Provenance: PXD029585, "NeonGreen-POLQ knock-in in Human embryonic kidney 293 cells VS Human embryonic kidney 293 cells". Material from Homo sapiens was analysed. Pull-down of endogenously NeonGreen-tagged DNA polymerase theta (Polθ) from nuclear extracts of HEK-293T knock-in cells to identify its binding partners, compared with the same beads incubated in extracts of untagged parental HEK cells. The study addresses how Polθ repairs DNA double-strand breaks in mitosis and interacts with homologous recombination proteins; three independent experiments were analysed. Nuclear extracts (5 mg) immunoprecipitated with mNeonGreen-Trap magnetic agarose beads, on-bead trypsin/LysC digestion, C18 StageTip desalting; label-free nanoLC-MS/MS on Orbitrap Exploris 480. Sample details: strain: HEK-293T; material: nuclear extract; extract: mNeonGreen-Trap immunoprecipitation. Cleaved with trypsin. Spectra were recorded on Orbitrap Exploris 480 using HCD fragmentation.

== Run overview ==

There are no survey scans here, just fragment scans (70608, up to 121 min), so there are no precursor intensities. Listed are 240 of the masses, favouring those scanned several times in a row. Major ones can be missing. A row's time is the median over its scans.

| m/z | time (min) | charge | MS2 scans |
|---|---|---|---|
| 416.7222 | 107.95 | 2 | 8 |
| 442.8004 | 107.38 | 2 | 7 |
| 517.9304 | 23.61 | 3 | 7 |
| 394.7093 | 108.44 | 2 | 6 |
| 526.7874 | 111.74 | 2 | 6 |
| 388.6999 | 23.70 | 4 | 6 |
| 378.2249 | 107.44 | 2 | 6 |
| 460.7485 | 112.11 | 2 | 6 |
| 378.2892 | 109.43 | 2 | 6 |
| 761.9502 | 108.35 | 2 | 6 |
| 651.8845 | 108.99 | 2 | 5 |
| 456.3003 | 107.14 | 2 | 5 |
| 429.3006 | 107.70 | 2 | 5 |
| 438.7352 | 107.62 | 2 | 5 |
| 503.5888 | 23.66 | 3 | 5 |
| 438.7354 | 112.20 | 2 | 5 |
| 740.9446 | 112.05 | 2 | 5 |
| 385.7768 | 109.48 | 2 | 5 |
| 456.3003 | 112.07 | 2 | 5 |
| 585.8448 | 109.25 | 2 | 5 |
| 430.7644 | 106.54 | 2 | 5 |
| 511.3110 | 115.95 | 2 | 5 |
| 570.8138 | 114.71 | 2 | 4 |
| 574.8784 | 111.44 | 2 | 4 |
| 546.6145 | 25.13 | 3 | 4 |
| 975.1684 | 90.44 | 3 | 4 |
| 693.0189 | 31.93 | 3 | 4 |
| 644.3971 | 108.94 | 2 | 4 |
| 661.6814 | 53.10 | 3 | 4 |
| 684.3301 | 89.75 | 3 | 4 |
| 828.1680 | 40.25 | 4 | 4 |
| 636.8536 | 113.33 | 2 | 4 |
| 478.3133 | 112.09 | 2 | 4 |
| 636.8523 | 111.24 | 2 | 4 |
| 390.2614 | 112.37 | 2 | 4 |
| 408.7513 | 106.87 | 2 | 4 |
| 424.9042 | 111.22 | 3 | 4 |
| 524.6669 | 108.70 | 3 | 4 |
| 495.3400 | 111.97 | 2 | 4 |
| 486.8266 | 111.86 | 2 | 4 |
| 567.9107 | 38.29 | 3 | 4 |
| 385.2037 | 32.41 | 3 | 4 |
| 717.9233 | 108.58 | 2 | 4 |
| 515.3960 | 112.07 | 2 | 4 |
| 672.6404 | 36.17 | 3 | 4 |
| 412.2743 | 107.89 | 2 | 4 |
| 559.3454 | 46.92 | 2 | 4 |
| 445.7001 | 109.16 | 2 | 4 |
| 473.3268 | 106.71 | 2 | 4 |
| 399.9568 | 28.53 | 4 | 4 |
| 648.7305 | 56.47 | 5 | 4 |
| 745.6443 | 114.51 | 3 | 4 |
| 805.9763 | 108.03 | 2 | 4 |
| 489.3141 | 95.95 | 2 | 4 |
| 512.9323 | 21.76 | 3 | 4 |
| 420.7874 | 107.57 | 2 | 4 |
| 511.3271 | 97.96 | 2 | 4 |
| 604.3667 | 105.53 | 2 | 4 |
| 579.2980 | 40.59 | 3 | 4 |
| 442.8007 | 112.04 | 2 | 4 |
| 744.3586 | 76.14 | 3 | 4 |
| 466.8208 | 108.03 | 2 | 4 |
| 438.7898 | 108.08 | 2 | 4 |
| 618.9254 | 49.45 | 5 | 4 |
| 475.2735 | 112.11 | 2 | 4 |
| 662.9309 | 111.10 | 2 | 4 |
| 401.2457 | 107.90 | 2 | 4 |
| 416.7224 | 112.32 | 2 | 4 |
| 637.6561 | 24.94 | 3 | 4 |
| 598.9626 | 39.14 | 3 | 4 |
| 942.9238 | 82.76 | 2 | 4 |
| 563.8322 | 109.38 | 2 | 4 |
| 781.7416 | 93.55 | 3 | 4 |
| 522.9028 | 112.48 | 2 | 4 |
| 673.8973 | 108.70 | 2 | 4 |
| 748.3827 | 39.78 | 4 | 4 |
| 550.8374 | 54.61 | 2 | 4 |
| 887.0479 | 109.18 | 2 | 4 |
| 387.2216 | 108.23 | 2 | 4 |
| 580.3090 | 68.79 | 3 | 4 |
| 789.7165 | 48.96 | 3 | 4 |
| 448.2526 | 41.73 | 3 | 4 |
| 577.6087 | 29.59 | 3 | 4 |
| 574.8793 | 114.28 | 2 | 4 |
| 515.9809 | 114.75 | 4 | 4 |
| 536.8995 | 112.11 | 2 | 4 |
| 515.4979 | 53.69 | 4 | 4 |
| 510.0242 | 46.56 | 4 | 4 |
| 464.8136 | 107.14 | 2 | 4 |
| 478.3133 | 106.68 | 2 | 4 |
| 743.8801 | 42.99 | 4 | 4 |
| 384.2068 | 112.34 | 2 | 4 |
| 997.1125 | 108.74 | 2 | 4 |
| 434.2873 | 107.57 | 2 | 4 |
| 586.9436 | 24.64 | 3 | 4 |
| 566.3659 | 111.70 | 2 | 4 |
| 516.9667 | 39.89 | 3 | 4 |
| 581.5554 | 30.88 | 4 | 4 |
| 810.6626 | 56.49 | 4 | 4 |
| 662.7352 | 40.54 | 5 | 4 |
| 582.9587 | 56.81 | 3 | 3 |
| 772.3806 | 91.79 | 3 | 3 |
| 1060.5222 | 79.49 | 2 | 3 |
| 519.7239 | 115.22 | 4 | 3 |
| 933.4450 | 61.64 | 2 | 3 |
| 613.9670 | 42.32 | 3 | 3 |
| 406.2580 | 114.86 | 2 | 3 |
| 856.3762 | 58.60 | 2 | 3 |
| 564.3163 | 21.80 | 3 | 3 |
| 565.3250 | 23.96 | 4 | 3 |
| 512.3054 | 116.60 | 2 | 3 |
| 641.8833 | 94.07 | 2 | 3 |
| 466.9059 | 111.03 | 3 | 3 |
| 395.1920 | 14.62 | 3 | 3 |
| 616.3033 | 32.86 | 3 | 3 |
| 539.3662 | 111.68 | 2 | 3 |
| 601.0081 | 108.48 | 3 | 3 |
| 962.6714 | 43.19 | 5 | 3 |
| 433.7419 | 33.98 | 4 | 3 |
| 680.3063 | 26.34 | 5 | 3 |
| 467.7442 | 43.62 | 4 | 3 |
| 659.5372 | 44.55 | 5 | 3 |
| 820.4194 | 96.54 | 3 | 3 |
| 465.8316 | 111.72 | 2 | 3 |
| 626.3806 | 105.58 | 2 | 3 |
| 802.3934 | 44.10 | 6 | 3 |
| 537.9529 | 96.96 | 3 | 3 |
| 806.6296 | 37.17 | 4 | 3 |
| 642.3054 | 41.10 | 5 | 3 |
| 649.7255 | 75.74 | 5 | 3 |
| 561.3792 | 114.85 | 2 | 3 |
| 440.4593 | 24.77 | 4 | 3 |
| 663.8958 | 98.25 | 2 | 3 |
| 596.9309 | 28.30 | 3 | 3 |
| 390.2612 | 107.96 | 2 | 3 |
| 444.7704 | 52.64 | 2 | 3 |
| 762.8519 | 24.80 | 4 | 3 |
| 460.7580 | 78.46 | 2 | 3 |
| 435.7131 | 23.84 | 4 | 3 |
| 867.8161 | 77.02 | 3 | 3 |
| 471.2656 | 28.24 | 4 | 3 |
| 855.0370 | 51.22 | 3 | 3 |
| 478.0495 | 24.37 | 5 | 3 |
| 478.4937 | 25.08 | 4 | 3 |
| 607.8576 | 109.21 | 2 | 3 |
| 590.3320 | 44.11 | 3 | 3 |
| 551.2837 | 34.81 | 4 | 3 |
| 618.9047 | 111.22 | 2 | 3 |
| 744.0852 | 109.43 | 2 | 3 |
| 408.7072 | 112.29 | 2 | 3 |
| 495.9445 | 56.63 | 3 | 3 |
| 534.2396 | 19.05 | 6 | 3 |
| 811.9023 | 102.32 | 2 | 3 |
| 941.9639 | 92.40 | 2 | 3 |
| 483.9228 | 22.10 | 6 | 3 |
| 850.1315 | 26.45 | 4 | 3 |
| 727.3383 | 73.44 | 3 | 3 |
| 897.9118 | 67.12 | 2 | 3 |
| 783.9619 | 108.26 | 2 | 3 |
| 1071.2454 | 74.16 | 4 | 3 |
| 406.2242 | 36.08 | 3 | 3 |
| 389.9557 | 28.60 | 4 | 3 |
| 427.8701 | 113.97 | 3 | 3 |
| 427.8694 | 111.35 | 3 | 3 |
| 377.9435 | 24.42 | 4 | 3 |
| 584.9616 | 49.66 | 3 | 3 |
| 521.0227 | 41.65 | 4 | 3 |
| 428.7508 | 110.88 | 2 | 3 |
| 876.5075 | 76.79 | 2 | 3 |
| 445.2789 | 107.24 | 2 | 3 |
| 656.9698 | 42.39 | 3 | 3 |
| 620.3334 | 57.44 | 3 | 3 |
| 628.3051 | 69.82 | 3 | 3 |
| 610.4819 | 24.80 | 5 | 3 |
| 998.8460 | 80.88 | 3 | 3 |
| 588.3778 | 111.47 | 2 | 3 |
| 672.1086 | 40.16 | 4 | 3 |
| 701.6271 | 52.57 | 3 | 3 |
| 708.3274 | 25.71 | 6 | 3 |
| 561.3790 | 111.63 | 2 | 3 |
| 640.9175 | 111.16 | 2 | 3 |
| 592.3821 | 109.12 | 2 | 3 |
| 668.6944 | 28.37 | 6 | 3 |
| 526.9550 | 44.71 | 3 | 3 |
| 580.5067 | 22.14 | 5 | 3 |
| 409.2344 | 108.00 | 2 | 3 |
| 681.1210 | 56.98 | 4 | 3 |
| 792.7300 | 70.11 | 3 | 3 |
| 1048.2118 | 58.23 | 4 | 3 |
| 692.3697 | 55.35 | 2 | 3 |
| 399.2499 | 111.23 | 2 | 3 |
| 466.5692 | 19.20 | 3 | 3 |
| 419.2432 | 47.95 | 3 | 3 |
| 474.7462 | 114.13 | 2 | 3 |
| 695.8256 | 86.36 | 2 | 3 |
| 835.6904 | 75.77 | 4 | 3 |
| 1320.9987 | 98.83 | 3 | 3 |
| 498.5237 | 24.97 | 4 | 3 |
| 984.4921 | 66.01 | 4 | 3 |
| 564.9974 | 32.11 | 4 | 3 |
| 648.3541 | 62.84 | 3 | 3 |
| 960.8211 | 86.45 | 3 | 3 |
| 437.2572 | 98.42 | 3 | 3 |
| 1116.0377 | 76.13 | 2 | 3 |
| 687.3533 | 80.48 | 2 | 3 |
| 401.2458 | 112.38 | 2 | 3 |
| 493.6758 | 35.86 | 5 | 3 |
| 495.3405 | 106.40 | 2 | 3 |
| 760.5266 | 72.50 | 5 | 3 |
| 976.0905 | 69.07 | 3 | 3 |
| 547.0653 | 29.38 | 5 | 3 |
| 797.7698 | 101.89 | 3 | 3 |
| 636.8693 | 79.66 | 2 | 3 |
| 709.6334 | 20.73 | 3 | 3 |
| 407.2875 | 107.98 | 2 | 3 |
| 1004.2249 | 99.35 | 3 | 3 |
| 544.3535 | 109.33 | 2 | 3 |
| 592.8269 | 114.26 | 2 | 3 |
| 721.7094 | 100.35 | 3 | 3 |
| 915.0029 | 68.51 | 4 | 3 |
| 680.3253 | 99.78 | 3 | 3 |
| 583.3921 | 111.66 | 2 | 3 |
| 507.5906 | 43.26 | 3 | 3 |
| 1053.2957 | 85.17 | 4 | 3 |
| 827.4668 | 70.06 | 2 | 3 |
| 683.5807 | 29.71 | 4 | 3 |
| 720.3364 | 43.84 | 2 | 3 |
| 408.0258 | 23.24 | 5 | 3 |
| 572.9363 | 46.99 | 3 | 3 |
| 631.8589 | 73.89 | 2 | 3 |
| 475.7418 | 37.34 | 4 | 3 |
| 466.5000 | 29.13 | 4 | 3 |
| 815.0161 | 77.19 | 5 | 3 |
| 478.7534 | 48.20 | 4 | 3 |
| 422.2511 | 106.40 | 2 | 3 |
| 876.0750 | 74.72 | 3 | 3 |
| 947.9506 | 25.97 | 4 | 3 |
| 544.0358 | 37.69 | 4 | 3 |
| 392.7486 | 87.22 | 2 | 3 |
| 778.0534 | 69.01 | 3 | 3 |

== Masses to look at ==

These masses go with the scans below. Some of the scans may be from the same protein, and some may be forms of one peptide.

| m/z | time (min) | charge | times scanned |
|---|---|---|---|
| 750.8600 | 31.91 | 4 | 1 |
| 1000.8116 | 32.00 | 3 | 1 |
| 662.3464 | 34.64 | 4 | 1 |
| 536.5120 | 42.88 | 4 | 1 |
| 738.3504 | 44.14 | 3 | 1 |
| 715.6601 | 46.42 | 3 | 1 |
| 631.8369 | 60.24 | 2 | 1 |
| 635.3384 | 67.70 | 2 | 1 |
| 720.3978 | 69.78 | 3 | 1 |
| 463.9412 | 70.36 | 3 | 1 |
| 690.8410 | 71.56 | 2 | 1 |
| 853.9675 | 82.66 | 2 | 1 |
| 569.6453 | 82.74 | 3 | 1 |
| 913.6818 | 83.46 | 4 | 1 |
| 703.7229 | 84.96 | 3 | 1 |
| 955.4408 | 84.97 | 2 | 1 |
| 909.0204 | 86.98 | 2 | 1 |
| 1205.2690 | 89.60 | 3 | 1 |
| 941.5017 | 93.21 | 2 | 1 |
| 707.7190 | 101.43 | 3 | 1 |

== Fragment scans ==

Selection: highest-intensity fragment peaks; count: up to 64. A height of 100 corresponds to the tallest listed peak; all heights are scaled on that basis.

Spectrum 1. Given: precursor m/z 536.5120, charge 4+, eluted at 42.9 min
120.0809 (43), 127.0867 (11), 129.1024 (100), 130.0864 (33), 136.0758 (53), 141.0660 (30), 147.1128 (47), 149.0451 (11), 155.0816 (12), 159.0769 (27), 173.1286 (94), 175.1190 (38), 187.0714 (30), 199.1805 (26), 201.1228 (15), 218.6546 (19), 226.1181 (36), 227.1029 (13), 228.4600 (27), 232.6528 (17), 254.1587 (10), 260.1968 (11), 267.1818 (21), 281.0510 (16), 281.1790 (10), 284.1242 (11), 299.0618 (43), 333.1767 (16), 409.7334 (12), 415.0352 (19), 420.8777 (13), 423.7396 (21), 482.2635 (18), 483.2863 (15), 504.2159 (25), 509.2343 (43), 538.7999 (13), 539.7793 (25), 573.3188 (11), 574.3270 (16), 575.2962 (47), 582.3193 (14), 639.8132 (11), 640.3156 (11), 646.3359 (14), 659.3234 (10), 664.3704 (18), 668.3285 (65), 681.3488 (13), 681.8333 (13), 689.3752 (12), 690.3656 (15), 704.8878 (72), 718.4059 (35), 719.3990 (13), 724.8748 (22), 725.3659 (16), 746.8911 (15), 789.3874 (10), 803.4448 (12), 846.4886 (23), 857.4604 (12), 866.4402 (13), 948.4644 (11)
Peak labels: a2 at 159.0769 | y1 at 175.1190 | b2 at 187.0714 | b3 at 284.1242 | int(PQGPE) at 509.2343 | y9 2+ at 539.7793 | y10 2+ at 575.2962 | y11 2+ at 639.8132 | y11 2+ isotope at 640.3156 | y12-H2O 2+ at 659.3234 | y12 2+ at 668.3285 | y6 at 718.4059 | y13 2+ at 724.8748 | y14 2+ at 789.3874 | y7 at 846.4886 | y16 2+ at 866.4402
Suggested sequence: ADPQGPELGEACEKGNMLKR (firm)
Source protein: Zinc finger protein 35 (ZNF35, P13682)

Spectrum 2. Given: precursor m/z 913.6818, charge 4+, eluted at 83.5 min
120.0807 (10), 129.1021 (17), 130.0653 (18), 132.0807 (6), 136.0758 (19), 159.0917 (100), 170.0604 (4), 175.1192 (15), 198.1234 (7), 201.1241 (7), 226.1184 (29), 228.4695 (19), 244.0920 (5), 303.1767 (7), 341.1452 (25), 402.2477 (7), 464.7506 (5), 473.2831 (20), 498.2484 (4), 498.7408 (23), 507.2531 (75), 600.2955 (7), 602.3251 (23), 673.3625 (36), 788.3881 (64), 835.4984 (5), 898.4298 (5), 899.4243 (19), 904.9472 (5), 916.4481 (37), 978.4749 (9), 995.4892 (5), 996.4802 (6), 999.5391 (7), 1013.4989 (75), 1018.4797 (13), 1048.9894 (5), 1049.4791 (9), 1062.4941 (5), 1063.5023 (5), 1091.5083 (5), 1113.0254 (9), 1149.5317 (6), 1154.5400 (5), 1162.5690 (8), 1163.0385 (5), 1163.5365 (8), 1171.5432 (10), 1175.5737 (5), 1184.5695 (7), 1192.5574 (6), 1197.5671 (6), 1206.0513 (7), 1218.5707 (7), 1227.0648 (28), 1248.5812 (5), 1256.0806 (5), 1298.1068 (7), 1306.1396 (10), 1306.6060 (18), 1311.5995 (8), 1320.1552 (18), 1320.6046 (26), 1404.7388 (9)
Peak labels: imm Y at 136.0758 | imm W at 159.0917 | y1 at 175.1192 | int(D(-h2o)K-CO) at 198.1234 | int(TV) at 201.1241 | int(D(-h2o)K) at 226.1184 | int(QD) at 244.0920 | y2 at 303.1767 | int(PQD) at 341.1452 | y3 at 402.2477 | y4 at 473.2831 | y9-H2O 2+ at 498.2484 | y9-NH3 2+ at 498.7408 | y9 2+ at 507.2531 | y10 2+ at 600.2955 | y5 at 602.3251 | y6 at 673.3625 | y7 at 788.3881 | y8-H2O at 898.4298 | y8-NH3 at 899.4243 | y8 at 916.4481 | y9-H2O at 995.4892 | y9-NH3 at 996.4802 | y9 at 1013.4989 | b19 2+ at 1062.4941 | b22 2+ at 1163.0385 | b22 2+ isotope at 1163.5365 | b23 2+ at 1227.0648 | b24-NH3 2+ at 1311.5995
Suggested sequence: LD(-h2o)KPCPAYVEPM(ox)TVVCHLEGSGQWPQDAEAVQR (speculative); or LDKPCPAYVEPM(ox)T(-h2o)VVCHLEGSGQWPQDAEAVQR (speculative); or LDKPCPAYVEPM(ox)TVVCHLE(-h2o)GSGQWPQDAEAVQR (speculative); or LDKPCPAYVE(-h2o)PM(ox)TVVCHLEGSGQWPQDAEAVQR (speculative)
The fragments leave the site open.
Source protein: Nucleolar protein 6 (NOL6, Q9H6R4), if the peptide is right

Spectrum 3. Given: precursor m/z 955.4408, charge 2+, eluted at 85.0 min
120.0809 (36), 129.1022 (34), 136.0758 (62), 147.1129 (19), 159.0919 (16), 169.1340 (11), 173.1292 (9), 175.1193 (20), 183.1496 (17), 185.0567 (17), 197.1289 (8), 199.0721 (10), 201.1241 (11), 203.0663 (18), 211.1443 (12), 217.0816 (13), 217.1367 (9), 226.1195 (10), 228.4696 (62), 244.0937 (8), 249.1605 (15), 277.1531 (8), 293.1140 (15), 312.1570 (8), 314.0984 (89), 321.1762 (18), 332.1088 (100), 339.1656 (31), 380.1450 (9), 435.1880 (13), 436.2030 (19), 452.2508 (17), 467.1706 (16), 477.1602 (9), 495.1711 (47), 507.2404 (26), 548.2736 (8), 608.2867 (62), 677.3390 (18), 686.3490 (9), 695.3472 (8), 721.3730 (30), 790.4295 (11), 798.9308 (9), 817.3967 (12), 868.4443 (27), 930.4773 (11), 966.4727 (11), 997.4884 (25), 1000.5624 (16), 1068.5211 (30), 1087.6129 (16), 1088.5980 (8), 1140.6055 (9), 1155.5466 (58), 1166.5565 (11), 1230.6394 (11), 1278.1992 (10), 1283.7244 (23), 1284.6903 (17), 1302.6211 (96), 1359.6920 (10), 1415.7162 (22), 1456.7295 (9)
Peak labels: imm F at 120.0809 | y1-H2O at 129.1022 | imm Y at 136.0758 | y1 at 147.1129 | b2-H2O at 185.0567 | int(SE-H2O) at 199.0721 | b2 at 203.0663 | int(SE) at 217.0816 | int(YI-CO) at 249.1605 | int(YI) at 277.1531 | int(EY) at 293.1140 | b3-H2O at 314.0984 | y3 at 321.1762 | b3 at 332.1088 | int(SEY) at 380.1450 | int(FSAE) at 435.1880 | y4 at 436.2030 | b4-H2O at 477.1602 | b4 at 495.1711 | y5 at 507.2404 | y6 at 608.2867 | y7 at 721.3730 | y8 at 868.4443 | y9 at 997.4884 | y10 at 1068.5211 | y11 at 1155.5466 | y12 at 1302.6211 | y13 at 1415.7162
Suggested sequence: DSEYIFSAEFITADSSK (firm)
Source protein: mRNA cap guanine-N(7) methyltransferase (RNMT, O43148)

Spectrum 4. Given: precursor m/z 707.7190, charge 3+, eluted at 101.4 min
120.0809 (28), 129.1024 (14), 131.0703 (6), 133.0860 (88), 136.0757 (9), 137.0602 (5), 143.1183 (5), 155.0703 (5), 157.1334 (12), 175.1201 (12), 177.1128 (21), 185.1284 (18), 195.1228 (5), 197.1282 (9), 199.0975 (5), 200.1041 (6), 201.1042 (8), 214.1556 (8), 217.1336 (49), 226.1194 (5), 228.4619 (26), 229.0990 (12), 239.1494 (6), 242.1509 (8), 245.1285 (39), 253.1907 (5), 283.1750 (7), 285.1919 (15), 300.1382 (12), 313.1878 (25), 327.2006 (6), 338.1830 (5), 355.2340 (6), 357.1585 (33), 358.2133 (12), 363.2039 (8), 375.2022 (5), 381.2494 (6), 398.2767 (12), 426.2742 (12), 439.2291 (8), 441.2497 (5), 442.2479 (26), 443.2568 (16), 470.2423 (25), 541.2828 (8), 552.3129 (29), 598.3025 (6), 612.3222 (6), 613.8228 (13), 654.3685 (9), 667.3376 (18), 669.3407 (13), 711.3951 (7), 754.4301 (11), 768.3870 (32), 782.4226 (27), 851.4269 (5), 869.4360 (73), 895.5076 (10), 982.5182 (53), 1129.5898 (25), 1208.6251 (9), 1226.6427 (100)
Peak labels: imm F at 120.0809 | imm Y at 136.0757 | a2 at 157.1334 | y1 at 175.1201 | b2 at 185.1284 | int(AAG) at 200.1041 | int(PM-CO) at 201.1042 | int(PF-CO) at 217.1336 | int(PM) at 229.0990 | int(AGL) at 242.1509 | int(PF) at 245.1285 | a4 at 285.1919 | int(PMA) at 300.1382 | b4 at 313.1878 | y2 at 338.1830 | int(PMAG) at 357.1585 | int(IPF) at 358.2133 | a5 at 398.2767 | b5 at 426.2742 | y3 at 439.2291 | int(PMAGI) at 470.2423 | y4 at 552.3129 | y10 2+ at 613.8228 | b7 at 654.3685 | y5 at 667.3376 | a9 at 754.4301 | y6 at 768.3870 | b9 at 782.4226 | y7-H2O at 851.4269 | y7 at 869.4360 | b10 at 895.5076 | y8 at 982.5182 | y9 at 1129.5898 | y10-H2O at 1208.6251 | y10 at 1226.6427
Suggested sequence: IAAGLPMAGIPFLTTDLTYR (firm)
Source protein: Transmembrane protein 126A (TMEM126A, Q9H061)

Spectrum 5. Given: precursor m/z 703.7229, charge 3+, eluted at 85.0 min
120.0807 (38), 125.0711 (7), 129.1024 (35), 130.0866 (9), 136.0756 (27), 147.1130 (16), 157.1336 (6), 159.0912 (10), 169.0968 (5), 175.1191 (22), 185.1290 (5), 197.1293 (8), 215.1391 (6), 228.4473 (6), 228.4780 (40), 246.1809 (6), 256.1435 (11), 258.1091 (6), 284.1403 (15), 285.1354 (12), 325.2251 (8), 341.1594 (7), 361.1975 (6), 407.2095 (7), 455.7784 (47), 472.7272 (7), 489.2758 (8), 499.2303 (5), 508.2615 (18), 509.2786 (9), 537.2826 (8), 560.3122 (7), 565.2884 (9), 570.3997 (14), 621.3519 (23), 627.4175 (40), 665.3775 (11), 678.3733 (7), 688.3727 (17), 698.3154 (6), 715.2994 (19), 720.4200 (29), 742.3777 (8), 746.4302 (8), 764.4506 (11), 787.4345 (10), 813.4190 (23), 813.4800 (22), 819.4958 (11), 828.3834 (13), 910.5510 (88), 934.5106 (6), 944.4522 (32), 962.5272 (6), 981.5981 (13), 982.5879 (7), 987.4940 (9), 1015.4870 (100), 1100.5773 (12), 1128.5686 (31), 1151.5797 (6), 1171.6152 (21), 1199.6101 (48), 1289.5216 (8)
Peak labels: y1-H2O at 129.1024 | y1-NH3 at 130.0866 | y1 at 147.1130 | int(AL-CO) at 157.1336 | imm W at 159.0912 | int(AP) at 169.0968 | int(AL) at 185.1290 | int(PV) at 197.1293 | y2 at 246.1809 | int(PW-CO) at 256.1435 | int(PW) at 284.1403 | int(PVK) at 325.2251 | int(PWG) at 341.1594 | b7 2+ at 407.2095 | y8 2+ at 455.7784 | b8 2+ at 472.7272 | int(PWGPV) at 537.2826 | y5 at 570.3997 | y6 at 627.4175 | int(PWGPVK) at 665.3775 | b6 at 742.3777 | b7 at 813.4190 | y8 at 910.5510 | b8 at 944.4522 | y9 at 981.5981 | a9 at 987.4940 | b9 at 1015.4870 | a10 at 1100.5773 | b10 at 1128.5686 | a11 at 1171.6152 | b11 at 1199.6101
Suggested sequence: (ac)-TAELREAMALAPWGPVKVK (firm)
Source protein: Zinc finger protein 35 (ZNF35, P13682)

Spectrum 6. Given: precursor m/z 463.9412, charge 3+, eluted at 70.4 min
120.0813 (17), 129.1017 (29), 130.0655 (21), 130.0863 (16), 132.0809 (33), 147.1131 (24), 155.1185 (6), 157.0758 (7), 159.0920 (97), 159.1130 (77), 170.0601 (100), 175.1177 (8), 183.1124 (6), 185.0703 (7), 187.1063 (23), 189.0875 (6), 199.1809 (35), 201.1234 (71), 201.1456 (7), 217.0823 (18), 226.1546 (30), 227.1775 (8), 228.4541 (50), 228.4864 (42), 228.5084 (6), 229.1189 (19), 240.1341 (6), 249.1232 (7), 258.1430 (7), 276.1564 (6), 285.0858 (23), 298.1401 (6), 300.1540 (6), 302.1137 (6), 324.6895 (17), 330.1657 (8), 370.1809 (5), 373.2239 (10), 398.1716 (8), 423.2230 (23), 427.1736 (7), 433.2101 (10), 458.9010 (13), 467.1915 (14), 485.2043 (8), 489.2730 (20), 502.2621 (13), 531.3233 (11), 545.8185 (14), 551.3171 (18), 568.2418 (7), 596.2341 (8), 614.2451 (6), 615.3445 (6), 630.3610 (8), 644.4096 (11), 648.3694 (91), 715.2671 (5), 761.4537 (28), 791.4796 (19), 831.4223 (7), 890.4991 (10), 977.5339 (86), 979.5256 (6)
Peak labels: imm F at 120.0813 | a2 at 159.1130 | y1 at 175.1177 | b2 at 187.1063 | int(IGE) at 300.1540 | y8 2+ at 489.2730 | y4 at 531.3233 | y9 2+ at 545.8185 | y5 at 644.4096 | y6 at 791.4796 | y8 at 977.5339
Suggested sequence: SVLIGEFLEKVR (firm)
Source protein: mRNA cap guanine-N(7) methyltransferase (RNMT, O43148)
Probable second peptide in the scan: WDLSELPKFEK/3 at m/z 464.58, with y1 at 147.1131 | y2 at 276.1564 | b2 at 302.1137 | y3 at 423.2230 | y4 at 551.3171 | y5 at 648.3694 | y6 at 761.4537 | y7 at 890.4991

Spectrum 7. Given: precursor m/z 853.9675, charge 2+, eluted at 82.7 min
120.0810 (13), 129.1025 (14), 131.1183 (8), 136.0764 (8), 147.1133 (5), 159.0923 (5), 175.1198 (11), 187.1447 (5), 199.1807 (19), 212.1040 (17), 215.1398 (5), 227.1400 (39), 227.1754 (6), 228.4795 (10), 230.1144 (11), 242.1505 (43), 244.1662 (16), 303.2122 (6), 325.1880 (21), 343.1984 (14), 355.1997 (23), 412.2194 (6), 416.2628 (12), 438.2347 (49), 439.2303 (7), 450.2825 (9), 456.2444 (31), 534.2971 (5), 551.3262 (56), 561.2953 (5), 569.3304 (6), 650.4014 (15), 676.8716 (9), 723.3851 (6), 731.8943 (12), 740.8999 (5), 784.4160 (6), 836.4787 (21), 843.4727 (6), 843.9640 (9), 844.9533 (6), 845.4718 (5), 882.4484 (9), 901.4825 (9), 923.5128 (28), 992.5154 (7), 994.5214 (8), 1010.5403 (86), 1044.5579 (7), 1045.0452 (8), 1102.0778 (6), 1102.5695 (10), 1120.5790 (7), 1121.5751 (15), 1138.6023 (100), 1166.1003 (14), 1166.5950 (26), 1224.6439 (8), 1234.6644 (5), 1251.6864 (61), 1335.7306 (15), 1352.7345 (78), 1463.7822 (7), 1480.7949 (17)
Peak labels: imm F at 120.0810 | y1-H2O at 129.1025 | y1 at 147.1133 | imm W at 159.0923 | int(TL-CO) at 187.1447 | int(QT-H2O) at 212.1040 | int(TL) at 215.1398 | b2 at 227.1400 | int(QT) at 230.1144 | int(LQ) at 242.1505 | y2 at 303.2122 | int(LQT-H2O) at 325.1880 | int(LQT) at 343.1984 | b3 at 355.1997 | b4-H2O at 438.2347 | y3 at 450.2825 | b4 at 456.2444 | y4 at 551.3262 | y9-NH3 2+ at 561.2953 | b5 at 569.3304 | y5 at 650.4014 | y11 2+ at 676.8716 | y12-H2O 2+ at 731.8943 | y12 2+ at 740.8999 | b7 at 784.4160 | y6 at 836.4787 | precursor-H2O 2+ at 844.9533 | y7 at 923.5128 | y8 at 1010.5403 | y9-NH3 at 1121.5751 | y9 at 1138.6023 | y10-NH3 at 1234.6644 | y10 at 1251.6864 | y11 at 1352.7345 | y12 at 1480.7949
Suggested sequence: (ac)-ALQTLQSSWVTFRK (firm)
Source protein: Phosphatidate cytidylyltransferase, mitochondrial (TAMM41, Q96BW9)

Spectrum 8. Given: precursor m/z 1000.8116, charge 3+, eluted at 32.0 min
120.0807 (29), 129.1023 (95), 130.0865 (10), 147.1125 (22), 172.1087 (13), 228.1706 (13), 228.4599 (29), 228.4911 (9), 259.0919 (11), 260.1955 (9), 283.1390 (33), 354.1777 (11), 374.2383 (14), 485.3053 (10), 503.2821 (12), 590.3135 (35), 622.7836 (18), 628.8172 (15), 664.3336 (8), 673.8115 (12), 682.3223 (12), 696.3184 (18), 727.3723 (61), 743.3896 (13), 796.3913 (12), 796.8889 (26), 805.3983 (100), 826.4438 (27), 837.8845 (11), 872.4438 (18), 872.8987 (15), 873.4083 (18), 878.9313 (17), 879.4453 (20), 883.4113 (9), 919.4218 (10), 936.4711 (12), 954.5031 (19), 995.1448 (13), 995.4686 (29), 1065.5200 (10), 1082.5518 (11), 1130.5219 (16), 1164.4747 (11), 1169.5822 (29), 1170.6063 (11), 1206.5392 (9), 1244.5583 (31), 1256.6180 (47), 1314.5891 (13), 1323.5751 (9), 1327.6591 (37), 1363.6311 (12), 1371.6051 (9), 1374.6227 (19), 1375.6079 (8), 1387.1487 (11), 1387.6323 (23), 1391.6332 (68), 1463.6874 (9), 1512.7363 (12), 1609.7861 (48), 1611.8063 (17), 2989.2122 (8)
Peak labels: imm F at 120.0807 | y1-H2O at 129.1023 | y1-NH3 at 130.0865 | y1 at 147.1125 | b2 at 228.1706 | int(EE) at 259.0919 | y2 at 260.1955 | int(PGQ) at 283.1390 | int(PGQA) at 354.1777 | y3 at 374.2383 | b4 at 485.3053 | y4 at 503.2821 | y5 at 590.3135 | b10 2+ at 622.7836 | y11 2+ at 628.8172 | y12 2+ at 664.3336 | b11 2+ at 696.3184 | y6 at 727.3723 | b6 at 743.3896 | y15-H2O 2+ at 796.3913 | y15-NH3 2+ at 796.8889 | y15 2+ at 805.3983 | y7 at 826.4438 | b7 at 872.4438 | b15 2+ at 872.8987 | b15 2+ isotope at 873.4083 | y16 2+ at 878.9313 | y8 at 954.5031 | precursor-NH3 3+ at 995.1448 | y9-NH3 at 1065.5200 | y9 at 1082.5518 | b9 at 1130.5219 | y10 at 1169.5822 | b10 at 1244.5583 | y11 at 1256.6180 | y12 at 1327.6591 | a11 at 1363.6311 | b11 at 1391.6332 | y14 at 1512.7363 | y15 at 1609.7861
Suggested sequence: VKKEEEEEENFPGQASSQQVHSENIK (firm)
Source protein: Zinc finger protein 35 (ZNF35, P13682)

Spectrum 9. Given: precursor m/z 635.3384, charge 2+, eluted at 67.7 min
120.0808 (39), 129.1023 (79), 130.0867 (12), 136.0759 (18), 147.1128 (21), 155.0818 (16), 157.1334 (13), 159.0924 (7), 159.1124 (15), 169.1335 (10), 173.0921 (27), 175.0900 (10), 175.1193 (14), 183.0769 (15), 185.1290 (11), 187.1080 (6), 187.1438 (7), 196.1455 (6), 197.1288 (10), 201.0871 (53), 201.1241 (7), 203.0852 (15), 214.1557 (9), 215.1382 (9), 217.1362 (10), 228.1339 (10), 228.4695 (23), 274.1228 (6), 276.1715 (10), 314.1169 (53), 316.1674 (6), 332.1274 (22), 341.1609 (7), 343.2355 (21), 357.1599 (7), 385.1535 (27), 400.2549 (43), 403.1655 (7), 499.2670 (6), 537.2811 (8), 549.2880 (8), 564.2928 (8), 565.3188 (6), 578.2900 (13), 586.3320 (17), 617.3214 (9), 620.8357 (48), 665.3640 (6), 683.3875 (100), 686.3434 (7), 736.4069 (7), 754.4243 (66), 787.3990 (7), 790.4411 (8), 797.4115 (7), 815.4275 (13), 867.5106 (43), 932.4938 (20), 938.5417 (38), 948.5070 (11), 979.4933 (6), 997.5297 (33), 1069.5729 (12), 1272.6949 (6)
Peak labels: y1-H2O at 129.1023 | y1-NH3 at 130.0867 | y1 at 147.1128 | int(GP) at 155.0818 | int(AL-CO) at 157.1334 | imm W at 159.0924 | int(PV-CO) at 169.1335 | a2 at 173.0921 | int(AM-CO) at 175.0900 | b2-H2O at 183.0769 | int(AL) at 185.1290 | int(PV) at 197.1288 | b2 at 201.0871 | int(AM) at 203.0852 | int(AMA) at 274.1228 | b3-H2O at 314.1169 | int(MAL) at 316.1674 | b3 at 332.1274 | int(PWG) at 341.1609 | y3 at 343.2355 | b4-H2O at 385.1535 | y4 at 400.2549 | b4 at 403.1655 | int(PWGPV) at 537.2811 | y5 at 586.3320 | y6 at 683.3875 | y7 at 754.4243 | y8 at 867.5106 | y9 at 938.5417
Suggested sequence: EAMALAPWGPVK (firm)
Source protein: Zinc finger protein 35 (ZNF35, P13682)
Probable second peptide in the scan: KTLQDQTLVQIFKPLTHSLSDK/4 at m/z 635.86, with y5 at 549.2880 | y6 at 686.3434 | y7 at 787.3990 | b7 at 815.4275 | y9 at 997.5297 | y11 at 1272.6949

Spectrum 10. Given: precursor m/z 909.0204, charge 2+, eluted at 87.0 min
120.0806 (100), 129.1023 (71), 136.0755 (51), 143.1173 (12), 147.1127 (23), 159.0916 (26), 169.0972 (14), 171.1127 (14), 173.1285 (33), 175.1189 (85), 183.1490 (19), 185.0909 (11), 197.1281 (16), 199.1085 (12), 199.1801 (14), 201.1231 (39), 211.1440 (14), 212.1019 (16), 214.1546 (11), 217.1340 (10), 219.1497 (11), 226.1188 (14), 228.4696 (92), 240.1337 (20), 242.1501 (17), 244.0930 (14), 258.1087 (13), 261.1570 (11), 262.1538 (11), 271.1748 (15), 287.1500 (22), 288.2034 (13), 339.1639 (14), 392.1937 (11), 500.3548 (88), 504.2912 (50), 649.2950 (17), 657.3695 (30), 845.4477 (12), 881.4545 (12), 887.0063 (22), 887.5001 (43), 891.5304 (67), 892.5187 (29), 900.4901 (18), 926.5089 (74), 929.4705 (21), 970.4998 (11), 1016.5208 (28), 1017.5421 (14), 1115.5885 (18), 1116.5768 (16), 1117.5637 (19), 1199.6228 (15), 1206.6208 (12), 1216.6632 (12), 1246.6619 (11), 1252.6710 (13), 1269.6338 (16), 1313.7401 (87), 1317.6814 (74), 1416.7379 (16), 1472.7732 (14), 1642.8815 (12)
Peak labels: imm F at 120.0806 | imm Y at 136.0755 | a2 at 173.1285 | y1 at 175.1189 | int(PL-CO) at 183.1490 | b2 at 201.1231 | int(PL) at 211.1440 | y2-NH3 at 271.1748 | y2 at 288.2034 | y4 at 500.3548 | b4 at 504.2912 | y11 2+ at 657.3695 | y7 at 891.5304 | b8 at 926.5089 | y11 at 1313.7401 | b11 at 1317.6814 | b12 at 1416.7379
Suggested sequence: TVFRPPLDIYDVLIR (firm)
Source protein: Nucleolar protein 6 (NOL6, Q9H6R4)

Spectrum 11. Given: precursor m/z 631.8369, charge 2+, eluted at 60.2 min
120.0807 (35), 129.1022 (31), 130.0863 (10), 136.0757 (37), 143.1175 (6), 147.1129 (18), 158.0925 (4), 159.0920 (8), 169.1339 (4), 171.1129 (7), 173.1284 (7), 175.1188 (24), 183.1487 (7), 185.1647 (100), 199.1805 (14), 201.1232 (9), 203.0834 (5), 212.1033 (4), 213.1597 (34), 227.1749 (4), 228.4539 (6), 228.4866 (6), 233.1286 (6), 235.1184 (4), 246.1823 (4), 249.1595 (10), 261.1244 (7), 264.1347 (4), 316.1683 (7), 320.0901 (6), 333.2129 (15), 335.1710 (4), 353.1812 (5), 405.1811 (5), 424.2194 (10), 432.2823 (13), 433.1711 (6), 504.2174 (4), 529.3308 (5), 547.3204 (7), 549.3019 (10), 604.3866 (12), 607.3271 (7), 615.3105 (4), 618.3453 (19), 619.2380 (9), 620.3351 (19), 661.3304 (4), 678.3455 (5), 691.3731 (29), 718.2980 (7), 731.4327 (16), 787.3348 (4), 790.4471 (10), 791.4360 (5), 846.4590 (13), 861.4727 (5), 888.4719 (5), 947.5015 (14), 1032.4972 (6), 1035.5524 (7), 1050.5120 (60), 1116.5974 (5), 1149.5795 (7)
Peak labels: y1-H2O at 129.1022 | y1-NH3 at 130.0863 | y1 at 147.1129 | a2 at 185.1647 | int(VC) at 203.0834 | b2 at 213.1597 | y2 at 246.1823 | b3 at 316.1683 | int(CTD) at 320.0901 | y3 at 333.2129 | y4 at 432.2823 | y6 at 618.3453 | y7 at 731.4327 | y8 at 846.4590 | y9 at 947.5015 | y10-H2O at 1032.4972 | y10 at 1050.5120 | y11 at 1149.5795
Suggested sequence: LVCTDIADVSVK (firm)
Source protein: mRNA cap guanine-N(7) methyltransferase (RNMT, O43148)

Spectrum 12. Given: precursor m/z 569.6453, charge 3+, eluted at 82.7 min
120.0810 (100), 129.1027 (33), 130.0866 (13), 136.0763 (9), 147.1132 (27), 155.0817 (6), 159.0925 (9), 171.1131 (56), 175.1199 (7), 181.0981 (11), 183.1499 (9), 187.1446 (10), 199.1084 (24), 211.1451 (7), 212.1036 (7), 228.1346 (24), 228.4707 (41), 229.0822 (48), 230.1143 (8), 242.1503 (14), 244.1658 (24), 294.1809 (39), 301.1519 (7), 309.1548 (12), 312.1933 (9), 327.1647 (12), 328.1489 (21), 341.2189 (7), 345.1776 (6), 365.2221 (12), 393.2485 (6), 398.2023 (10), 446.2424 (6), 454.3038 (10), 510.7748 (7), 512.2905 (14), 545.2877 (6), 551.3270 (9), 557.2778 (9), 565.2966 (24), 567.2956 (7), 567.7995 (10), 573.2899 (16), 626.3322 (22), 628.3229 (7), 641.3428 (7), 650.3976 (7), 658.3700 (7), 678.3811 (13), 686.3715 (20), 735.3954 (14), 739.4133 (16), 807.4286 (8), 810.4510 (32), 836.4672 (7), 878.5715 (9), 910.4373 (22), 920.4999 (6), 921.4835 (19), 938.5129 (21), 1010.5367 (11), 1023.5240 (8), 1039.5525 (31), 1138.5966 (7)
The same neutral mass as scan 7, at another charge and at about the same time. Recurring here: scan 7's y1, y4, y5, y6, y8 and y9.
Peak labels: imm F at 120.0810 | y1-H2O at 129.1027 | y1-NH3 at 130.0866 | y1 at 147.1132 | imm W at 159.0925 | y4 at 551.3270 | y5 at 650.3976 | y6 at 836.4672 | y8 at 1010.5367 | y9 at 1138.5966
Suggested sequence: (ac)-ALQTLQSSWVTFRK (good)
Source protein: Phosphatidate cytidylyltransferase, mitochondrial (TAMM41, Q96BW9)
Probable second peptide in the scan: TKDDIIICEIGDVFK/3 at m/z 570.30, with y2 at 294.1809 | b3 at 345.1776 | y3 at 393.2485 | y5 at 565.2966 | y6 at 678.3811 | b6 at 686.3715

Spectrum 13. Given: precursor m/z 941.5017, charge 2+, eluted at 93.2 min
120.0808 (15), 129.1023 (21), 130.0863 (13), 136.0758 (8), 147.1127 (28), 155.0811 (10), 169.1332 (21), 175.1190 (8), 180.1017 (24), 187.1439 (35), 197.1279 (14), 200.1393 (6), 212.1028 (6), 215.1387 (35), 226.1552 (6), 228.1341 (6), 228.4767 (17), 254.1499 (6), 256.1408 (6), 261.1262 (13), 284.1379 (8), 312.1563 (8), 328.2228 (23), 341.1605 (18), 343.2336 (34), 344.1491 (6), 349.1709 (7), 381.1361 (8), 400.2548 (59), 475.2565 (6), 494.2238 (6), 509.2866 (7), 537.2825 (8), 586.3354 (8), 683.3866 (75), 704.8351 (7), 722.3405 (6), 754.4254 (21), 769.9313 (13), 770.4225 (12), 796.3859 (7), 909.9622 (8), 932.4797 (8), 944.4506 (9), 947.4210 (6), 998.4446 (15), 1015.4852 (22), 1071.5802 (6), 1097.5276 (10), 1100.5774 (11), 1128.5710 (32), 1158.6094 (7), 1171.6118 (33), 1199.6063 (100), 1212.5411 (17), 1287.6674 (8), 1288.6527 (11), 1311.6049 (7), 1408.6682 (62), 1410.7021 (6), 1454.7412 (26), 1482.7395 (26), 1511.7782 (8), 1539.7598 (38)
Compared with scan 5, the neutral mass is about 227.16 Da lighter. Shared peaks include that scan's b8, b9, b10, b11 and y1. Shifted by that mass: scan 5's y5 to 343.2336 (y3 here), y6 to 400.2548 (y4 here), y8 to 683.3866 (y6 here), y9 to 754.4254 (y7 here).
Peak labels: y1-H2O at 129.1023 | y1-NH3 at 130.0863 | y1 at 147.1127 | int(GP) at 155.0811 | int(PV-CO) at 169.1332 | int(PV) at 197.1279 | int(GPV) at 254.1499 | int(PW) at 284.1379 | int(PWG) at 341.1605 | y3 at 343.2336 | b3 at 344.1491 | y4 at 400.2548 | int(PWGPV) at 537.2825 | y5 at 586.3354 | y6 at 683.3866 | y7 at 754.4254 | y14 2+ at 769.9313 | b7-NH3 at 796.3859 | b8 at 944.4506 | b9 at 1015.4852 | a10 at 1100.5774 | b10 at 1128.5710 | a11 at 1171.6118 | b11 at 1199.6063 | a13 at 1454.7412 | b13 at 1482.7395 | b14 at 1539.7598
Suggested sequence: (ac)-TAELREAMALAPWGPVK (firm)
Source protein: Zinc finger protein 35 (ZNF35, P13682)

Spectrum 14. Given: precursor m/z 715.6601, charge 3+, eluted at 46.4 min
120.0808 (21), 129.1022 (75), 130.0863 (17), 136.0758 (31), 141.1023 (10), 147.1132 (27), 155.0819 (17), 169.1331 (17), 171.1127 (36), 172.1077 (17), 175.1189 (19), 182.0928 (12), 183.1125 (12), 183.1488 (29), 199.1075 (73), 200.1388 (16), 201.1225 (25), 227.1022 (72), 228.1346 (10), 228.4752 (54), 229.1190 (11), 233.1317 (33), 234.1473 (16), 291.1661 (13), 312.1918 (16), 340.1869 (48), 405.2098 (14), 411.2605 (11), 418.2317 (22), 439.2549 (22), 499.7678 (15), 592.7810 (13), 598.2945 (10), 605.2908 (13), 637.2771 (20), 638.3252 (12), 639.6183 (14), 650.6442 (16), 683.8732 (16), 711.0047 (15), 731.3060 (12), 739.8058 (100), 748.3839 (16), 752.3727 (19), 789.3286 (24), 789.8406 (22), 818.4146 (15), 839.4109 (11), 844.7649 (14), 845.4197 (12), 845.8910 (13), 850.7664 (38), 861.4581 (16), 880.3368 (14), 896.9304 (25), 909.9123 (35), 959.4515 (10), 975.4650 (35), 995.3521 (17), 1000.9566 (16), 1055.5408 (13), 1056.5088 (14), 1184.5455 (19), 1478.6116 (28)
Peak labels: y1-H2O at 129.1022 | y1-NH3 at 130.0863 | y1 at 147.1132 | a2 at 201.1225 | b2 at 229.1190 | y2 at 234.1473 | int(PEI) at 340.1869 | y4 at 405.2098 | int(PEIV) at 439.2549 | y6 at 605.2908 | y14-NH3 2+ at 731.3060 | y14 2+ at 739.8058 | y15 2+ at 789.3286 | y16 2+ at 845.8910 | y9 at 880.3368 | y14 at 1478.6116
Suggested sequence: LDPEIVPEEKDCGDAEGNSK (good)
Source protein: mRNA cap guanine-N(7) methyltransferase (RNMT, O43148)

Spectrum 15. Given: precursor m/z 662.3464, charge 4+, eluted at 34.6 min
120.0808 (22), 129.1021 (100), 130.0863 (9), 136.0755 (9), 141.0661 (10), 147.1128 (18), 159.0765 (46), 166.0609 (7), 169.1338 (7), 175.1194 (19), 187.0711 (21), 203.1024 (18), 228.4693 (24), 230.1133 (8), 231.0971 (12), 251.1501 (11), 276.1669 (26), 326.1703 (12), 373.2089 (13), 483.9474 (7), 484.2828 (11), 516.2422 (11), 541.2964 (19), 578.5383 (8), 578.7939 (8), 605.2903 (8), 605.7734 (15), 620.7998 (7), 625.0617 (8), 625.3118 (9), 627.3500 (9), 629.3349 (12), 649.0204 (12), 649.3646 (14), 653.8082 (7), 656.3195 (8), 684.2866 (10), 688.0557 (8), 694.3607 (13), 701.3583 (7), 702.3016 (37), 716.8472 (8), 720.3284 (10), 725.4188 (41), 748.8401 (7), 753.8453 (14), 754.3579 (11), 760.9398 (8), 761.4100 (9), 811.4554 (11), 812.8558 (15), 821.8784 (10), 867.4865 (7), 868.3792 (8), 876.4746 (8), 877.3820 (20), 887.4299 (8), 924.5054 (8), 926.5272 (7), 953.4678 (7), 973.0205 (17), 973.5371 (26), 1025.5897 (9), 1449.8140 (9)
Peak labels: y1-H2O at 129.1021 | y1-NH3 at 130.0863 | y1 at 147.1128 | a2 at 159.0765 | b2 at 187.0711 | int(AGT) at 230.1133 | int(PVE) at 326.1703 | y3 at 373.2089 | y13 3+ at 483.9474 | y13 3+ isotope at 484.2828 | y5 at 541.2964 | y11 2+ at 627.3500 | y18 3+ at 649.0204 | b7-H2O at 684.2866 | b7 at 702.3016 | y13 2+ at 725.4188 | y14 2+ at 760.9398 | y15 2+ at 811.4554 | y16-NH3 2+ at 867.4865 | y17 2+ at 924.5054 | y8 at 926.5272 | y18 2+ at 973.0205 | y9 at 1025.5897 | y13 at 1449.8140
Suggested sequence: DAGTDKNPPETAPVEVVEKKPAPEK (firm)
Source protein: Msx2-interacting protein (SPEN, Q96T58)

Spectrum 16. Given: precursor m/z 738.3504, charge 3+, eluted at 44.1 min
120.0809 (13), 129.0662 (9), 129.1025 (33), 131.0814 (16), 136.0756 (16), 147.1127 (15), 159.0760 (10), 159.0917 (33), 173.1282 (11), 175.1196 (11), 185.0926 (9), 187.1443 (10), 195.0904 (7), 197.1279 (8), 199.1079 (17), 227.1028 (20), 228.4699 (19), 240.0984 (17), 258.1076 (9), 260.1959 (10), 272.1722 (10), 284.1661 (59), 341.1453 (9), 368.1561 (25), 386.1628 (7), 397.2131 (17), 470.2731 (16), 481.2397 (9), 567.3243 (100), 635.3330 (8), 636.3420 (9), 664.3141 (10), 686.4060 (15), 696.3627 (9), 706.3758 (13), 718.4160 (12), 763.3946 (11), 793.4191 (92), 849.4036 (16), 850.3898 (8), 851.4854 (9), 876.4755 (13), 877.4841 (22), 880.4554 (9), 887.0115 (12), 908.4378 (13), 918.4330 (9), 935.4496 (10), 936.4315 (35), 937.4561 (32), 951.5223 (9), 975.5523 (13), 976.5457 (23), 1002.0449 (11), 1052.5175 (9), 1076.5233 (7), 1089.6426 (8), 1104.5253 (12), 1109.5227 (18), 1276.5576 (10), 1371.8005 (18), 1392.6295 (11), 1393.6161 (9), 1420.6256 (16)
Peak labels: int(AG) at 129.0662 | a2 at 131.0814 | imm Y at 136.0756 | b2 at 159.0760 | imm W at 159.0917 | y1 at 175.1196 | int(SP) at 185.0926 | int(PT) at 199.1079 | int(PE) at 227.1028 | y2 at 272.1722 | y5 2+ at 284.1661 | int(PAGD) at 341.1453 | y7 2+ at 397.2131 | y4 at 470.2731 | y5 at 567.3243 | b5 at 664.3141 | y6 at 696.3627 | y7 at 793.4191 | b7 at 849.4036 | y8 at 880.4554 | a8 at 908.4378 | b8-H2O at 918.4330 | b8 at 936.4315 | y10 at 1052.5175 | a10 at 1076.5233 | b10 at 1104.5253 | y11 at 1109.5227 | b12 at 1276.5576 | a14 at 1392.6295 | b14 at 1420.6256
Suggested sequence: SAWYRGQSPAGDGSPEPPTPR (firm)
Source protein: Nucleolar protein 6 (NOL6, Q9H6R4)
Probable second peptide in the scan: EQQIVIQSSGGLSK/2 at m/z 737.40, with y1 at 147.1127 | b2 at 258.1076 | y7 at 635.3330 | y8 at 763.3946 | y9 at 876.4755 | y10 at 975.5523

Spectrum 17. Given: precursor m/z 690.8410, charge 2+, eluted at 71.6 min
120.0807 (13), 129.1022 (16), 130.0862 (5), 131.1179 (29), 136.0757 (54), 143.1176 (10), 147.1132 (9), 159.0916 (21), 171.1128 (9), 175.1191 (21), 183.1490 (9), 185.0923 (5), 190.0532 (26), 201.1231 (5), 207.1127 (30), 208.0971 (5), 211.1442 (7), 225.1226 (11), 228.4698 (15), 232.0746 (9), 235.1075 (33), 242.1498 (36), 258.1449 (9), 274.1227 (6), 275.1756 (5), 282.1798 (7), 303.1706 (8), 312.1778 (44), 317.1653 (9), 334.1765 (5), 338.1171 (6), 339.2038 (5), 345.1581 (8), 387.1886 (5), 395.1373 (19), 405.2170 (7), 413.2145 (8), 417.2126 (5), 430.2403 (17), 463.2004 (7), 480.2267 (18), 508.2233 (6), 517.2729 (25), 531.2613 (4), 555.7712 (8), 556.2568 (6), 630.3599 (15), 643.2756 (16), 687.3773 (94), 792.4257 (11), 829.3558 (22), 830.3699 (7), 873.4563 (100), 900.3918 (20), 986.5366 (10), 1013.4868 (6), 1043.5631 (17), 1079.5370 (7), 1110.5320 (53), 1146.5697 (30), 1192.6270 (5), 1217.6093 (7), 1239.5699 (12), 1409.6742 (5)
Peak labels: imm Y at 136.0757 | int(GL-CO) at 143.1176 | imm W at 159.0916 | int(GL) at 171.1128 | y1 at 175.1191 | int(SP) at 185.0923 | int(LS) at 201.1231 | a2 at 207.1127 | int(ACG) at 232.0746 | b2 at 235.1075 | int(GLS) at 258.1449 | int(CGL) at 274.1227 | b3 at 338.1171 | int(ACGL) at 345.1581 | b4 at 395.1373 | y4-NH3 at 413.2145 | y4 at 430.2403 | a5 at 480.2267 | b5 at 508.2233 | y5 at 517.2729 | y6 at 630.3599 | y7 at 687.3773 | y8 at 873.4563 | y9 at 986.5366 | y10 at 1043.5631 | y11 at 1146.5697 | y12 at 1217.6093
Suggested sequence: YACGLWGLSPASR (firm)
Source protein: Isoform 6 of Splicing factor 1 (SF1, Q15637-6)
Probable second peptide in the scan: LQYAVSGLEPLAWSEDHR/3 at m/z 691.01, with b2 at 242.1498 | y2 at 312.1778 | y5 at 643.2756 | y6 at 829.3558 | y7 at 900.3918 | y9 at 1110.5320 | y10 at 1239.5699 | y12 at 1409.6742

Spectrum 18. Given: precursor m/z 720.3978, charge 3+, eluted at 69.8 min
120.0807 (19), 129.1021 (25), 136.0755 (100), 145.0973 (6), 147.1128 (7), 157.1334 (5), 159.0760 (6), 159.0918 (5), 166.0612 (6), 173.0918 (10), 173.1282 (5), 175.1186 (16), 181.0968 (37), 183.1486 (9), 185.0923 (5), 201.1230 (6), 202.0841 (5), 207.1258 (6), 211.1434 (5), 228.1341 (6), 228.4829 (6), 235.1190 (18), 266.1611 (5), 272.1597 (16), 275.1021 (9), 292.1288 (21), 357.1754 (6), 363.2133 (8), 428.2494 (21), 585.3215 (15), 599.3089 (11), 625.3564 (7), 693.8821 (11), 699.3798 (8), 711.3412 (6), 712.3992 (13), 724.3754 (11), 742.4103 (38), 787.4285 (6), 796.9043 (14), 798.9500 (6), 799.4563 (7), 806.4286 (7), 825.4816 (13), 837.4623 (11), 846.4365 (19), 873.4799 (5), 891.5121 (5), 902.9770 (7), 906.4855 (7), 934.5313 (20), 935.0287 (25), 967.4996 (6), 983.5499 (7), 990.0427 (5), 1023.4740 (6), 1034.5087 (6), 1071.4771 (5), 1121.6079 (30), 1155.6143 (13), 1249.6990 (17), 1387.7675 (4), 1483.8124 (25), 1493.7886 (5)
Peak labels: imm Y at 136.0755 | int(SA) at 159.0760 | imm W at 159.0918 | int(LS-CO) at 173.1282 | y1 at 175.1186 | int(LP-CO) at 183.1486 | int(LS) at 201.1230 | int(PH-CO) at 207.1258 | int(LP) at 211.1434 | int(NI) at 228.1341 | int(PH) at 235.1190 | int(HK) at 266.1611 | int(SAL) at 272.1597 | b2-NH3 at 275.1021 | b2 at 292.1288 | int(PHK) at 363.2133 | int(NILS) at 428.2494 | y10 2+ at 625.3564 | y11 2+ at 693.8821 | y5 at 724.3754 | y12 2+ at 742.4103 | y13 2+ at 798.9500 | y13 2+ isotope at 799.4563 | y6 at 837.4623 | y16 2+ at 934.5313 | y16 2+ isotope at 935.0287 | y17-NH3 2+ at 990.0427 | y9 at 1121.6079 | y10 at 1249.6990 | y12 at 1483.8124
Suggested sequence: YQSALLPHKGNILSYWIR (firm)
Source protein: Transmembrane protein 126A (TMEM126A, Q9H061)

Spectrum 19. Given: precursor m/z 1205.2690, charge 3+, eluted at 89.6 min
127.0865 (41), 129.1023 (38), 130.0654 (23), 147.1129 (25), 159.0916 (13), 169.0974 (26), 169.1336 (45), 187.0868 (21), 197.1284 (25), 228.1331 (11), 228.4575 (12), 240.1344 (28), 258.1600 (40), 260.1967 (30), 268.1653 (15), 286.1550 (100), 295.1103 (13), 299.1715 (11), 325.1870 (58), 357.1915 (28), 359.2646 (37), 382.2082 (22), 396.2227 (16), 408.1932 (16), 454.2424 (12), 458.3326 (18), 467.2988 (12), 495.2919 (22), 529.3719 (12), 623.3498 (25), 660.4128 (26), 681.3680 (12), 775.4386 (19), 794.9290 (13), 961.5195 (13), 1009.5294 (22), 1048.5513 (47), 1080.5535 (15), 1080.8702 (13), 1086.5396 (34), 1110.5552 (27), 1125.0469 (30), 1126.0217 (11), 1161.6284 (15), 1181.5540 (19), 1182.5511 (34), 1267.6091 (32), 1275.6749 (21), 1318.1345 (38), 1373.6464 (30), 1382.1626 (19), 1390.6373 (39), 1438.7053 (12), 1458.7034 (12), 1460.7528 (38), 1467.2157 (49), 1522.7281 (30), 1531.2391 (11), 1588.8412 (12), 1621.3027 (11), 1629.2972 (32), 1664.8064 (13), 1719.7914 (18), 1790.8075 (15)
Peak labels: y1-H2O at 129.1023 | y1 at 147.1129 | imm W at 159.0916 | int(AP) at 169.0974 | int(PV-CO) at 169.1336 | int(PV) at 197.1284 | int(VQ) at 228.1331 | a2 at 258.1600 | y2 at 260.1967 | int(APV) at 268.1653 | b2 at 286.1550 | int(QGL) at 299.1715 | int(PVQ) at 325.1870 | b3 at 357.1915 | y3 at 359.2646 | int(PVQG) at 382.2082 | int(APVQ) at 396.2227 | b4 at 454.2424 | y4 at 458.3326 | int(PVQGL) at 495.2919 | y5 at 529.3719 | int(PVQGLQ) at 623.3498 | y6 at 660.4128 | b6 at 681.3680 | y7 at 775.4386 | y14 2+ at 794.9290 | y8 at 961.5195 | y9 at 1048.5513 | y30 3+ at 1086.5396 | y20 2+ at 1125.0469 | y10 at 1161.6284 | y21 2+ at 1182.5511 | y23 2+ at 1267.6091 | y11 at 1275.6749 | y24 2+ at 1318.1345 | y25-NH3 2+ at 1373.6464 | y25 2+ at 1382.1626 | y26 2+ at 1438.7053 | y27-NH3 2+ at 1458.7034 | y13 at 1460.7528 | y27 2+ at 1467.2157 | y28-NH3 2+ at 1522.7281 | y28 2+ at 1531.2391 | y14 at 1588.8412 | y30 2+ at 1629.2972 | y31 2+ at 1664.8064
Suggested sequence: VWAPVQGLQTGLDGSEEEEKGQNISWDMAVVLK (firm)
Source protein: Zinc finger protein 35 (ZNF35, P13682)

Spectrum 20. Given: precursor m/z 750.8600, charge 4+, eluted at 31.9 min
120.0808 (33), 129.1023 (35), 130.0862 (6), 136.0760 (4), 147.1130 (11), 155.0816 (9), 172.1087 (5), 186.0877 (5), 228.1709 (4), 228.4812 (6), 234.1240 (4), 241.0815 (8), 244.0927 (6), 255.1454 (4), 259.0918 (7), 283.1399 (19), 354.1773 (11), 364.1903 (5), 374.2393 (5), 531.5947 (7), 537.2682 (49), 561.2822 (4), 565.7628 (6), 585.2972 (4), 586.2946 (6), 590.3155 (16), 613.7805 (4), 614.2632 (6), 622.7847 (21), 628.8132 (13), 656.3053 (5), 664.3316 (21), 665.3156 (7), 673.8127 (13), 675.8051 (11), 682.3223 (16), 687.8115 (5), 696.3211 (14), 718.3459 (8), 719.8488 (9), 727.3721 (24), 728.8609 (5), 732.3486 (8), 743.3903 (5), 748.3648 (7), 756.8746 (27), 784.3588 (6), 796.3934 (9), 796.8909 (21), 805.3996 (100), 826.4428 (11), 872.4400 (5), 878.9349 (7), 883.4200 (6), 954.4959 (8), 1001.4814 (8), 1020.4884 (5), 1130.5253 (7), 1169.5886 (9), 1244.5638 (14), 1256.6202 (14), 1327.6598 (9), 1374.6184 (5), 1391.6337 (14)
The same neutral mass as scan 8, in a different charge state and at about the same time. The peaks in common include scan 8's y8, y10, y11, y11 2+, y12, y12 2+, y15 2+ and y16 2+.
Peak labels: imm F at 120.0808 | y1-H2O at 129.1023 | y1-NH3 at 130.0862 | y1 at 147.1130 | int(PG) at 155.0816 | int(GQ) at 186.0877 | b2 at 228.1709 | int(EE-H2O) at 241.0815 | int(EN) at 244.0927 | int(EE) at 259.0918 | int(PGQ) at 283.1399 | int(PGQA) at 354.1773 | y6 2+ at 364.1903 | y3 at 374.2393 | y15 3+ at 537.2682 | b9 2+ at 565.7628 | y10 2+ at 585.2972 | y16 3+ at 586.2946 | y5 at 590.3155 | b10-H2O 2+ at 613.7805 | b10 2+ at 622.7847 | y11 2+ at 628.8132 | y12 2+ at 664.3316 | b11-NH3 2+ at 687.8115 | b11 2+ at 696.3211 | y13-NH3 2+ at 719.8488 | y6 at 727.3721 | b6 at 743.3903 | y14-NH3 2+ at 748.3648 | y14 2+ at 756.8746 | y15-H2O 2+ at 796.3934 | y15-NH3 2+ at 796.8909 | y15 2+ at 805.3996 | y7 at 826.4428 | b7 at 872.4400 | y16 2+ at 878.9349 | y8 at 954.4959 | b8 at 1001.4814 | b9 at 1130.5253 | y10 at 1169.5886 | b10 at 1244.5638 | y11 at 1256.6202 | y12 at 1327.6598 | b11-NH3 at 1374.6184 | b11 at 1391.6337
Suggested sequence: VKKEEEEEENFPGQASSQQVHSENIK (firm)
Source protein: Zinc finger protein 35 (ZNF35, P13682)

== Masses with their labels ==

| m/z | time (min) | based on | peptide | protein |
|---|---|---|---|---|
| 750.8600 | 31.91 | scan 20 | VKKEEEEEENFPGQASSQQVHSENIK | ZNF35 |
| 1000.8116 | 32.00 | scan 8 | VKKEEEEEENFPGQASSQQVHSENIK | ZNF35 |
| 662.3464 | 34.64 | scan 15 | DAGTDKNPPETAPVEVVEKKPAPEK | SPEN |
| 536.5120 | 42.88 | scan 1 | ADPQGPELGEACEKGNMLKR | ZNF35 |
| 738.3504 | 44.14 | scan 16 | SAWYRGQSPAGDGSPEPPTPR | NOL6 |
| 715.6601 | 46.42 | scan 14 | LDPEIVPEEKDCGDAEGNSK | RNMT |
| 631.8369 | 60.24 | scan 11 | LVCTDIADVSVK | RNMT |
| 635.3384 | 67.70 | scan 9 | EAMALAPWGPVK | ZNF35 |
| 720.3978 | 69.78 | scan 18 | YQSALLPHKGNILSYWIR | TMEM126A |
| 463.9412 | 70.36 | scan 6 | SVLIGEFLEKVR | RNMT |
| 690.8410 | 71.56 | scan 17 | YACGLWGLSPASR | SF1 |
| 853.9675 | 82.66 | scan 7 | (ac)-ALQTLQSSWVTFRK | TAMM41 |
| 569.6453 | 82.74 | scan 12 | (ac)-ALQTLQSSWVTFRK | TAMM41 |
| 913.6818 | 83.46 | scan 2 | LD(-h2o)KPCPAYVEPM(ox)TVVCHLEGSGQWPQDAEAVQR (only a guess) | NOL6, if the peptide is right |
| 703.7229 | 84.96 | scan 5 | (ac)-TAELREAMALAPWGPVKVK | ZNF35 |
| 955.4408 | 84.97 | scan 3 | DSEYIFSAEFITADSSK | RNMT |
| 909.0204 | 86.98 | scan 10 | TVFRPPLDIYDVLIR | NOL6 |
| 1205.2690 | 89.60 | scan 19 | VWAPVQGLQTGLDGSEEEEKGQNISWDMAVVLK | ZNF35 |
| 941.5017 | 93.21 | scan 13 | (ac)-TAELREAMALAPWGPVK | ZNF35 |
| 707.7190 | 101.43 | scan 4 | IAAGLPMAGIPFLTTDLTYR | TMEM126A |

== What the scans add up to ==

- Scans 1, 5, 8, 9, 13, 19 and 20: 6 peptides of Zinc finger protein 35 (ZNF35, P13682). These scans cover residues 2-77 and 145-164 of its 527 residues.
- Scans 3, 6, 11 and 14: 4 peptides of mRNA cap guanine-N(7) methyltransferase (RNMT, O43148). These scans cover residues 84-103, 181-192, 223-234 and 248-264 of its 476 residues.
- Scans 4 and 18: 2 peptides of Transmembrane protein 126A (TMEM126A, Q9H061). These scans cover residues 65-84 and 133-150 of its 195 residues.
- Scans 10 and 16: 2 peptides of Nucleolar protein 6 (NOL6, Q9H6R4). These scans cover residues 276-296 and 999-1013 of its 1146 residues. Scan 2 may belong here too.